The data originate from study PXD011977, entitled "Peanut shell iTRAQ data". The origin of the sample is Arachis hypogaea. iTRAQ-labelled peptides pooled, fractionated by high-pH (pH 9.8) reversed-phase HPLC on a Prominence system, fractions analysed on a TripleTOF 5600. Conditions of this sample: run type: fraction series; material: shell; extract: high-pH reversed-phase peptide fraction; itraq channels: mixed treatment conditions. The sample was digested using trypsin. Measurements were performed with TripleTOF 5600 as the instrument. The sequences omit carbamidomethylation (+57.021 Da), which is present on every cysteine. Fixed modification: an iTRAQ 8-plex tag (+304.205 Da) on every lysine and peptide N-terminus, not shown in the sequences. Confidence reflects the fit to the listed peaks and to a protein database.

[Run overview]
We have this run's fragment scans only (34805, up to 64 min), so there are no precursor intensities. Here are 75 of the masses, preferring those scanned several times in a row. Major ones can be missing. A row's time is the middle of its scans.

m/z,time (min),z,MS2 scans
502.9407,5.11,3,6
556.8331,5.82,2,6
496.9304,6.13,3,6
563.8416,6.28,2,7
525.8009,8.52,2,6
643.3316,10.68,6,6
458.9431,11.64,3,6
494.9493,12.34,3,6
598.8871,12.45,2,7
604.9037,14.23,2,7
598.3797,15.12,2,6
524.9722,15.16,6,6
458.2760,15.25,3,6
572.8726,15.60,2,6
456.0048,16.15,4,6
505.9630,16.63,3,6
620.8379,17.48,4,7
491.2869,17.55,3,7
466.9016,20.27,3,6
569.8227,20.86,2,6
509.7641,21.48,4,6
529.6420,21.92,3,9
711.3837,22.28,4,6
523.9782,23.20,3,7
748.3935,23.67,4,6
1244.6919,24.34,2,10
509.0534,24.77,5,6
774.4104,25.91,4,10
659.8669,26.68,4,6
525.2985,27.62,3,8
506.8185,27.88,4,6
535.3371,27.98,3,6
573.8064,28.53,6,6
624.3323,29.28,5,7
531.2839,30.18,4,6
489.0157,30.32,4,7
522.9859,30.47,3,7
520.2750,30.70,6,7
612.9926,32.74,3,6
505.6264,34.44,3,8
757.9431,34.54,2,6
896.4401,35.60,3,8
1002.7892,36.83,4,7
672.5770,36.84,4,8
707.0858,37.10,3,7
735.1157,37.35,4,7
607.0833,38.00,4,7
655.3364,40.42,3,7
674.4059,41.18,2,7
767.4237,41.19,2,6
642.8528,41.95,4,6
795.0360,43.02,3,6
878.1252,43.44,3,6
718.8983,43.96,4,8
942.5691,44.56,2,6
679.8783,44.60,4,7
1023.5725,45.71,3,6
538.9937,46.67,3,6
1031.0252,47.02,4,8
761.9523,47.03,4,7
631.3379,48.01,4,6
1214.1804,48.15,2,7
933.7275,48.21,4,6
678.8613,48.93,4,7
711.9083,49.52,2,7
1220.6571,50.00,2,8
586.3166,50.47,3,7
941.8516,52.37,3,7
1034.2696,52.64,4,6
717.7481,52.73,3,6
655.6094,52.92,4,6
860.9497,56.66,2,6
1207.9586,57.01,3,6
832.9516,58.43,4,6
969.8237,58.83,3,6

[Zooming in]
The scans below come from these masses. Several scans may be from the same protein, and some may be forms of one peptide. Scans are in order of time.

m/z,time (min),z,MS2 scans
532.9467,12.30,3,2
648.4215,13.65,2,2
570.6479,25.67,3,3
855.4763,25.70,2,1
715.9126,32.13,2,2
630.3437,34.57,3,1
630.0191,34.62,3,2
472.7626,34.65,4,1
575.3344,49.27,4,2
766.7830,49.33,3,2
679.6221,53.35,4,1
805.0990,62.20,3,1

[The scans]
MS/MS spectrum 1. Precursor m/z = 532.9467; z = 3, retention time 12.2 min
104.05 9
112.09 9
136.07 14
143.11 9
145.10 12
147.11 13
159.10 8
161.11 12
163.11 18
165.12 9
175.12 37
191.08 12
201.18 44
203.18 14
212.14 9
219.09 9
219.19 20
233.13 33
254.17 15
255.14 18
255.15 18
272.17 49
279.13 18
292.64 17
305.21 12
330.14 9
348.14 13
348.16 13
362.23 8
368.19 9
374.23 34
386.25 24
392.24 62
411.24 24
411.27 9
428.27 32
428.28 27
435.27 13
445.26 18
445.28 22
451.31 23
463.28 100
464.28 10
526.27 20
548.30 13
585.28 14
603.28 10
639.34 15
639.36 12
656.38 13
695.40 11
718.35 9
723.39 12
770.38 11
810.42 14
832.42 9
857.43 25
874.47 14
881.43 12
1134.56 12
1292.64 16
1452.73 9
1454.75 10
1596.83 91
Top hit: SAPYSMIDRPR, very strong, 99%
From: UDP-sulfoquinovose synthase (SQD1, H9L6X4)
Annotation:
ion	m/z
y1	175.12
y2	272.17
y3	428.27
y5	656.38
y7	874.47
y9	1134.56
b1	392.24
b2	463.28
b4	723.39
b5	810.42
y2-NH3	255.14
y3-NH3	411.24
y4-NH3	526.27
y5-NH3	639.36
y7-NH3	857.43
b2-H2O	445.28
a4	695.40
p	1596.83
immonium M	104.05
immonium R-NH3	112.09
immonium Y	136.07
whole tag	305.21

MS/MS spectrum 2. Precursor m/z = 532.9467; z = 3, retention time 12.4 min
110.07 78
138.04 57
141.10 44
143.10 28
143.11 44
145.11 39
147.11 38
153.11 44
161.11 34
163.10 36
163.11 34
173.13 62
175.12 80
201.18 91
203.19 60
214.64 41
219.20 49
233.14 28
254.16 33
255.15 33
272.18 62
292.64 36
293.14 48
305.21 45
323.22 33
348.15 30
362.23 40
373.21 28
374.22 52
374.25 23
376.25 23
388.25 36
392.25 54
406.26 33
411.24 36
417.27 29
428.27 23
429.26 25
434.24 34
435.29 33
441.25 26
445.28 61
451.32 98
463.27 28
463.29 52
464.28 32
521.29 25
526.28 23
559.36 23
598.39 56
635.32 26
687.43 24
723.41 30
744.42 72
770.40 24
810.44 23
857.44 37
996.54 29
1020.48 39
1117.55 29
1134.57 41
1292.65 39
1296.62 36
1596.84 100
Same precursor as scan 1 and at about the same time. The peaks in common include that scan's b1, b2, b4, y1, y2, y3 and y9.
Top hit: SAPYSMIDRPR, very strong, 99%
From: UDP-sulfoquinovose synthase (SQD1, H9L6X4)
Annotation:
ion	m/z
y1	175.12
y2	272.18
y3	428.27
y3(2+)	214.64
y9	1134.57
b1	392.25
b2	463.29
b4	723.41
b5	810.44
y3-NH3	411.24
y4-NH3	526.28
y6-NH3	770.40
y7-NH3	857.44
y8-NH3	1020.48
y9-NH3	1117.55
b2-H2O	445.28
a2	435.29

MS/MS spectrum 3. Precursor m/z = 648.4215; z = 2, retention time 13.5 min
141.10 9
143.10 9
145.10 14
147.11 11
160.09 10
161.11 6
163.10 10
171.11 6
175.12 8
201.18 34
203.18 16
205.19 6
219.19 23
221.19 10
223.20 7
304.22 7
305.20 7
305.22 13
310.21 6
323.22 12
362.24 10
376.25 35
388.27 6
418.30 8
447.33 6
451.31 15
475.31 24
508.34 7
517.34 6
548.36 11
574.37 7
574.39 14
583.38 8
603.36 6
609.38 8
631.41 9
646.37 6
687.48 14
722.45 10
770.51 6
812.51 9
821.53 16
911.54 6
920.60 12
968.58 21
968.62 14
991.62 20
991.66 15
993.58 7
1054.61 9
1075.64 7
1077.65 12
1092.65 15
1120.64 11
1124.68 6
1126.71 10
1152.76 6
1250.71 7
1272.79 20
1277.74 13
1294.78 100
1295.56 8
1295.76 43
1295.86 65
Top hit: AVVLTGK, moderate, 75%
From: Uncharacterized protein (Ahy_B05g074819, A0A444YZV2), if the peptide is right
Annotation:
ion	m/z
y1	451.31
y2	508.34
y3	609.38
y4	722.45
y5	821.53
y6	920.60
b1	376.25
b2	475.31
b3	574.39
b4	687.48
b5-H2O	770.51
a2	447.33

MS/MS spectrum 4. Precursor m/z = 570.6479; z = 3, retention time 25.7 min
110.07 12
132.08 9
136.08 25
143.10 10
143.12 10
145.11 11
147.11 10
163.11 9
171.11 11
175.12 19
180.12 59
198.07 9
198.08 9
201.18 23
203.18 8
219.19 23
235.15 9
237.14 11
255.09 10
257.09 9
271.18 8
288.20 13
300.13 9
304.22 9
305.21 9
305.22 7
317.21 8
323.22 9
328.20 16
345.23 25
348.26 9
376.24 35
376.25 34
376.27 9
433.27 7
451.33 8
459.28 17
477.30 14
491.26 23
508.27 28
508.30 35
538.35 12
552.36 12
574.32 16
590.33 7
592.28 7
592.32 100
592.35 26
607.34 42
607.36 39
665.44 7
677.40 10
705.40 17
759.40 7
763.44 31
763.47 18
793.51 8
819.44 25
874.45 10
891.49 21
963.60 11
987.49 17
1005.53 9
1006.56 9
Top hit: ATDLNQGVVYGLR, very strong, 99%
From: UDP-sulfoquinovose synthase (SQD1, H9L6X4)
Annotation:
ion	m/z
y1	175.12
y2	288.20
y3	345.23
y4	508.30
y5	607.36
y7	763.44
y8	891.49
y9	1005.53
b1	376.25
b2	477.30
b3	592.32
b4	705.40
b5	819.44
y2-NH3	271.18
y3-NH3	328.20
y4-NH3	491.26
y5-NH3	590.33
b2-H2O	459.28
b3-H2O	574.32
b7-NH3	987.49
a1	348.26
GL internal	171.11
NQG internal	300.13
whole tag	305.21

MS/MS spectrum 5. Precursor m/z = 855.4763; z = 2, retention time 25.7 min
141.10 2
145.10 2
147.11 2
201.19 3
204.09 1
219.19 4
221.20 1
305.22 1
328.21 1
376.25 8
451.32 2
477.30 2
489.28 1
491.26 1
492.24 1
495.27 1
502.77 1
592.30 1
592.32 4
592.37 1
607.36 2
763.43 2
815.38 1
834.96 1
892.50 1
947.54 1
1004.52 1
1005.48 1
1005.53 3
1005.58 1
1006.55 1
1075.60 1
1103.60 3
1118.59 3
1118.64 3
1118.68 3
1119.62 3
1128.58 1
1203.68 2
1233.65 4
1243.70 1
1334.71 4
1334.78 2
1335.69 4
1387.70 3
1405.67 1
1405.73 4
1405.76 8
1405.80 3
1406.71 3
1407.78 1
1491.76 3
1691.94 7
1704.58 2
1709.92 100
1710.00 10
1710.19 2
The same neutral mass as scan 4, at another charge and at about the same time. The peaks in common include that scan's b1, b2, b3, y5, y7 and y9.
Top hit: ATDLNQGVVYGLR, very strong, 99%
From: UDP-sulfoquinovose synthase (SQD1, H9L6X4)
Annotation:
ion	m/z
y5	607.36
y7	763.43
y9	1005.53
y10	1118.64
y11	1233.65
y12	1334.71
b1	376.25
b2	477.30
b3	592.32
b7	1004.52
b8	1103.60
y4-NH3	491.26
b11-NH3	1405.73
a8	1075.60

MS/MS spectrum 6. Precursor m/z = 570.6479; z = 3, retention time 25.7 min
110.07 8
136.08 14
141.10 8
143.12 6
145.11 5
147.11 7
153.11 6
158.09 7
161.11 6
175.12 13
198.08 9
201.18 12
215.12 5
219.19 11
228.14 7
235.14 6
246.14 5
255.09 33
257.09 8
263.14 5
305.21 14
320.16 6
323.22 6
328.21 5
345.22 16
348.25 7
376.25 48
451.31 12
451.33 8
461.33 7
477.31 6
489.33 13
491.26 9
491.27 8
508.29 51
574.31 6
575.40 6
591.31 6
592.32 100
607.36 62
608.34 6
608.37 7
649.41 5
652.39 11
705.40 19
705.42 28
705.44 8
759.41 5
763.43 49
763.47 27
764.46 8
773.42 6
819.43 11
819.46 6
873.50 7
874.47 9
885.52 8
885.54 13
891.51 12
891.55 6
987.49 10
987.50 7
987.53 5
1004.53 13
Same precursor as scan 4 and at about the same time. Recurring here: that scan's b3, b5, y1, y3, y4, y5, y7 and y8.
Top hit: ATDLNQGVVYGLR, very strong, 99%
From: UDP-sulfoquinovose synthase (SQD1, H9L6X4)
Annotation:
ion	m/z
y1	175.12
y3	345.22
y4	508.29
y5	607.36
y7	763.43
y8	891.51
b1	376.25
b2	477.31
b3	592.32
b4	705.42
b5	819.46
b7	1004.53
y1-NH3	158.09
y4-NH3	491.26
y8-NH3	874.47
b3-H2O	574.31
b7-NH3	987.50
a1	348.25
VY-CO internal	235.14
VY internal	263.14
immonium Y	136.08

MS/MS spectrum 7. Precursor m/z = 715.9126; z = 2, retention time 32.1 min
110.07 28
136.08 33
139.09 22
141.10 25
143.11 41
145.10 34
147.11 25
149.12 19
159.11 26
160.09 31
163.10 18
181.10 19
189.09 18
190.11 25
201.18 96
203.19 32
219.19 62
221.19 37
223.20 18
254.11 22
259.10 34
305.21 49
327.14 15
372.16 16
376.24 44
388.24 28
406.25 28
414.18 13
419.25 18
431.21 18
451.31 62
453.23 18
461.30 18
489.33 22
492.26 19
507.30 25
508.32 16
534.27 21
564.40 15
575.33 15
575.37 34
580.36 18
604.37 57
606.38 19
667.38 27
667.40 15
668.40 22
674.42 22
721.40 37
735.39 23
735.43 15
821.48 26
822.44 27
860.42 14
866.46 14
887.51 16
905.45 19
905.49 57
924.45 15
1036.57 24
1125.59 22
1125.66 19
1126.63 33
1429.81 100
Top hit: AIDMMLK at M+1, moderate, 70%
From: Uncharacterized protein (Ahy_B05g074819, A0A444YZV2), if the peptide is right
Annotation:
ion	m/z
y1	451.31
y2	564.40
b1	376.24
b2	489.33
b3	604.37
b4	735.39
b5	866.46
y6-H2O	1036.57
whole tag	305.21

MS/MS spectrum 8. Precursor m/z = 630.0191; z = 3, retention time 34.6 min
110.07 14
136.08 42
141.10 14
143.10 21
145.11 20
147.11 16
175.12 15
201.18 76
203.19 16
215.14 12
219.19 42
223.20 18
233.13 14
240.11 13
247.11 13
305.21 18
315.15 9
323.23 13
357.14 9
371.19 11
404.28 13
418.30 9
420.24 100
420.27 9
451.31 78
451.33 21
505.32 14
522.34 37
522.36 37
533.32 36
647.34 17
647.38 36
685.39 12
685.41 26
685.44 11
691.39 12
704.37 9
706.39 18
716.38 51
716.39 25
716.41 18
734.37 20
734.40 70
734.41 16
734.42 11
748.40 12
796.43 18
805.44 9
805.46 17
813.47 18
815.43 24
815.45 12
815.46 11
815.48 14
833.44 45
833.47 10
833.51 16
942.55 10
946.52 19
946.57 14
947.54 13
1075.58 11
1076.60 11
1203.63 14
Top hit: DINSVLEQYAK, very strong, 99%
From: Uridine kinase (Ahy_B06g084787, A0A444YSR8)
Annotation:
ion	m/z
y1	451.31
y2	522.36
y3	685.41
y4	813.47
b1	420.24
b2	533.32
b3	647.38
b4	734.40
b5	833.47
b6	946.57
b7	1075.58
b8	1203.63
b4-H2O	716.39
b5-H2O	815.46
a2	505.32
LEQ internal	371.19
immonium Y	136.08

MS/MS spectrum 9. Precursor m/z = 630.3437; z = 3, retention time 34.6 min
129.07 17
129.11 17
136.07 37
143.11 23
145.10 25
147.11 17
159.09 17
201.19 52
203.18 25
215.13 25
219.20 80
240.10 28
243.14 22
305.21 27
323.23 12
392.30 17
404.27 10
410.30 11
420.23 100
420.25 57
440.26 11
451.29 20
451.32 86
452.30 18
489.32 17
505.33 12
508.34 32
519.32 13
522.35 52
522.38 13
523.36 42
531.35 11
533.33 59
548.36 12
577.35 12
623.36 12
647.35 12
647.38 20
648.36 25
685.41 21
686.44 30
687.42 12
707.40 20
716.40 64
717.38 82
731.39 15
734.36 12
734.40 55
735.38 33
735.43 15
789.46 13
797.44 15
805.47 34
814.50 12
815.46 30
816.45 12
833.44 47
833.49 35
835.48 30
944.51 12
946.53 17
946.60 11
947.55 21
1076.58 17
Compared with scan 8, this peptide measures about 0.97 Da heavier. The peaks in common include scan 8's b2, y1, y2 and y3. Moved by the same mass: that scan's b3 to 648.36, b4 to 735.38, b6 to 947.55.
Top hit: DIN[Deamidated]SVLEQYAK, strong, 85%
From: Uridine kinase (Ahy_B06g084787, A0A444YSR8)
Annotation:
ion	m/z
y1	451.32
y2	522.35
y3	685.41
b2	533.33
b3	648.36
b4	735.38
b6	947.55
b7	1076.58
b4-H2O	717.38
b5-H2O	816.45
a2	505.33
immonium Y	136.07
whole tag	305.21

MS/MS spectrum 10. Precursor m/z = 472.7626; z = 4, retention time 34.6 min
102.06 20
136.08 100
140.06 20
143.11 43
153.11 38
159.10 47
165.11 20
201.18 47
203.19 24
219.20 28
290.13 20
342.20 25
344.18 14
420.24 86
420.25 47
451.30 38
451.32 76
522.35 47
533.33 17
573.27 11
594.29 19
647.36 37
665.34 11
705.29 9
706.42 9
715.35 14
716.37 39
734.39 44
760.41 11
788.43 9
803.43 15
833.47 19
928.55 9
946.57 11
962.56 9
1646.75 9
Same neutral mass as scan 8, at another charge and at about the same time. The peaks in common include that scan's b1, b4, b5, b6 and y2.
Top hit: DINSVLEQYAK, very strong, 99%
From: Uridine kinase (Ahy_B06g084787, A0A444YSR8)
Annotation:
ion	m/z
y1	451.32
y2	522.35
b1	420.24
b3	647.36
b4	734.39
b5	833.47
b6	946.57
b4-H2O	716.37
b6-H2O	928.55
immonium Y	136.08

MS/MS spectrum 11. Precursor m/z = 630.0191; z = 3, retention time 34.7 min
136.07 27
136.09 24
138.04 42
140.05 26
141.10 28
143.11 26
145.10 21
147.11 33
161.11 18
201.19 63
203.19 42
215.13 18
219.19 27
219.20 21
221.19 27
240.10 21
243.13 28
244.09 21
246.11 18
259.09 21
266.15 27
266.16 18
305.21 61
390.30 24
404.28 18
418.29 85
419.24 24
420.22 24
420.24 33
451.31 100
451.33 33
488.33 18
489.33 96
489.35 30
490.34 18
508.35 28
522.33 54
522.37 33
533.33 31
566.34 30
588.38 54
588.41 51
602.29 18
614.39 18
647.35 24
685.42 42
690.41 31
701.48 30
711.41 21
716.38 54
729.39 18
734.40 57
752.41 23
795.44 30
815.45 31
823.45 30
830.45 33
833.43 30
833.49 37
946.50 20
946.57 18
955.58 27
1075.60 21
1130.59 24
The same precursor as scan 8 and at about the same time. Shared peaks include that scan's b1, b2, b4, b7, y1, y2 and y3.
Top hit: DINSVLEQYAK, very strong, 99%
From: Uridine kinase (Ahy_B06g084787, A0A444YSR8)
Annotation:
ion	m/z
y1	451.31
y2	522.37
y3	685.42
b1	420.24
b2	533.33
b3	647.35
b4	734.40
b7	1075.60
b4-H2O	716.38
b5-H2O	815.45
immonium Y	136.07
whole tag	305.21

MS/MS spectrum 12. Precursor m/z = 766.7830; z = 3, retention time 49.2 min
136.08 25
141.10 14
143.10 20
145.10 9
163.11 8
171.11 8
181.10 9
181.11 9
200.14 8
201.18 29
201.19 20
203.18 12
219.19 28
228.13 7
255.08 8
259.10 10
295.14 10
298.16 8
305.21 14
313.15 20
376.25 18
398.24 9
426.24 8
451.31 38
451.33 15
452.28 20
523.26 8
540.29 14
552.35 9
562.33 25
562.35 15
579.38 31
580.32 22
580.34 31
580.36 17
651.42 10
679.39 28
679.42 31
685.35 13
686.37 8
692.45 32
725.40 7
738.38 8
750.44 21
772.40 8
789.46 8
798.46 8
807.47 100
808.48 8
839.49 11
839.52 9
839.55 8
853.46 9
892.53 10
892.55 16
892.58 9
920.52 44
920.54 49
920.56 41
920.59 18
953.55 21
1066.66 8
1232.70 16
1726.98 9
Top hit: FQVAGLPTNINFLQK, very strong, 99%
From: Methylcrotonoyl-CoA carboxylase subunit alpha (Ahy_A02g008765, A0A445EFE9)
Annotation:
ion	m/z
y1	451.31
y2	579.38
y3	692.45
y4	839.52
y5	953.55
y6	1066.66
b1	452.28
b2	580.34
b3	679.42
b4	750.44
b5	807.47
b6	920.54
b9	1232.70
y2-NH3	562.35
b2-H2O	562.33
b5-H2O	789.46
a2	552.35
a3	651.42
a6	892.55
VA internal	171.11
QV internal	228.13
PTN internal	313.15
whole tag	305.21

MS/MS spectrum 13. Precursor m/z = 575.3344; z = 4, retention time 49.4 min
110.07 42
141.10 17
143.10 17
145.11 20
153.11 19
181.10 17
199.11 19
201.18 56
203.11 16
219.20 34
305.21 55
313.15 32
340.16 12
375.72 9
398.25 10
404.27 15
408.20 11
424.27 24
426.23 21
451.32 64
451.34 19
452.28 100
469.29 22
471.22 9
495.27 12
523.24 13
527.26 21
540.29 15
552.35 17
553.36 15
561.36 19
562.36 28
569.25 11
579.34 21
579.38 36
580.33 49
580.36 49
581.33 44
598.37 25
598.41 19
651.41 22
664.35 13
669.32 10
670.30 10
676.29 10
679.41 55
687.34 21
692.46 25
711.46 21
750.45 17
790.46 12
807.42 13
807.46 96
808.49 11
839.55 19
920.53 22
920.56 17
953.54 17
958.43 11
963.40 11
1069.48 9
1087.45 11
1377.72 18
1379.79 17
Same neutral mass as scan 12, in a different charge state and at about the same time. The peaks in common include that scan's b2, b3, b4, b5, b6, y1, y2 and y3.
Top hit: FQVAGLPTNINFLQK, very strong, 99%
From: Methylcrotonoyl-CoA carboxylase subunit alpha (Ahy_A02g008765, A0A445EFE9)
Annotation:
ion	m/z
y1	451.32
y2	579.38
y3	692.46
b1	452.28
b2	580.33
b3	679.41
b4	750.45
b5	807.46
b6	920.56
b5-NH3	790.46
a2	552.35
a3	651.41
PTN internal	313.15
PTNINF internal	687.34

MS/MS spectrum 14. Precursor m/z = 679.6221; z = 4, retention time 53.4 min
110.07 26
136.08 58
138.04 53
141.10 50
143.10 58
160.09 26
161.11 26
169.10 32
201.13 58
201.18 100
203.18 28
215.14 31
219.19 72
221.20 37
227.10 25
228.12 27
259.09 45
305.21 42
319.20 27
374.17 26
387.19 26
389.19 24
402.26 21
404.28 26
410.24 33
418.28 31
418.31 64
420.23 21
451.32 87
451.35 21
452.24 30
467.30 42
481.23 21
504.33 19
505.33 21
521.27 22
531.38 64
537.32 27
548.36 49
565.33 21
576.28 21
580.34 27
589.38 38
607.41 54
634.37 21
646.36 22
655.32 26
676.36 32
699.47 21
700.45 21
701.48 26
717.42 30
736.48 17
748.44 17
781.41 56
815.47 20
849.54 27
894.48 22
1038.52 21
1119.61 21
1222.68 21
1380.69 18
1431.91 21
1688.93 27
Top hit: M[Oxidation]LSEIGSVENIPEFIEGVK, very strong, 99%
From: Citrate synthase (Ahy_A07g031372, A0A445C3L9)
Annotation:
ion	m/z
y1	451.32
y3	607.41
y5	849.54
y8	1222.68
b1	452.24
b2	565.33
b4	781.41
b5	894.48
b10	1380.69
b3-H2O	634.37
b8-H2O	1119.61

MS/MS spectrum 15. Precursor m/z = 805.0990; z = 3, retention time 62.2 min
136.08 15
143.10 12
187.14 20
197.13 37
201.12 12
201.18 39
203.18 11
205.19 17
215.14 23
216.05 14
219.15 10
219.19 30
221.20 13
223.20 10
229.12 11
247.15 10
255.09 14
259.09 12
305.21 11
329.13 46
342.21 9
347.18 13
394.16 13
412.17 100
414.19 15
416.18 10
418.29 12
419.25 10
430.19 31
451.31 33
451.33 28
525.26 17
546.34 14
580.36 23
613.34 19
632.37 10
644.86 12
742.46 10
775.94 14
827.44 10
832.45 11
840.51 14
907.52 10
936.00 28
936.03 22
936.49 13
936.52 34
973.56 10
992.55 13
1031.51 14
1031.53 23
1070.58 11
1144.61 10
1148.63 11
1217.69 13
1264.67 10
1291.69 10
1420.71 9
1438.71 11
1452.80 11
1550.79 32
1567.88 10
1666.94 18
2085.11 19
Top hit: unknown

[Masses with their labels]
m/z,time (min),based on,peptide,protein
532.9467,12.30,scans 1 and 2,SAPYSMIDRPR,SQD1
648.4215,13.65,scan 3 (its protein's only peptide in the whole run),AVVLTGK (uncertain),"Uncharacterized protein (A0A444YZV2), if the peptide is right (rests on one peptide)"
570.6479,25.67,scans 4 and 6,ATDLNQGVVYGLR,SQD1
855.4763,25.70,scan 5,ATDLNQGVVYGLR,SQD1
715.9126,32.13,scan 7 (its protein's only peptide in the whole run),AIDMMLK at M+1 (uncertain),"Uncharacterized protein (A0A444YZV2), if the peptide is right (rests on one peptide)"
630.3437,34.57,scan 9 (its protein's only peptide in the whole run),DIN[Deamidated]SVLEQYAK,Uridine kinase (A0A444YSR8) (rests on one peptide)
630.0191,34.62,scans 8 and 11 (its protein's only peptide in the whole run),DINSVLEQYAK,Uridine kinase (A0A444YSR8) (rests on one peptide)
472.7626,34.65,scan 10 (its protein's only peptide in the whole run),DINSVLEQYAK,Uridine kinase (A0A444YSR8) (rests on one peptide)
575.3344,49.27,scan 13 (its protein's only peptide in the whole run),FQVAGLPTNINFLQK,Methylcrotonoyl-CoA carboxylase subunit alpha (A0A445EFE9) (rests on one peptide)
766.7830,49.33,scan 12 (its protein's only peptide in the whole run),FQVAGLPTNINFLQK,Methylcrotonoyl-CoA carboxylase subunit alpha (A0A445EFE9) (rests on one peptide)
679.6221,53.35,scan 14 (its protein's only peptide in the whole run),M[Oxidation]LSEIGSVENIPEFIEGVK,Citrate synthase (A0A445C3L9) (rests on one peptide)
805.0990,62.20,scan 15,unlabelled,-

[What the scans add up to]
- Scans 1, 2, 4, 5 and 6: 2 peptides of UDP-sulfoquinovose synthase (SQD1, H9L6X4). These scans cover residues 184-194 and 286-298 of its 476 residues.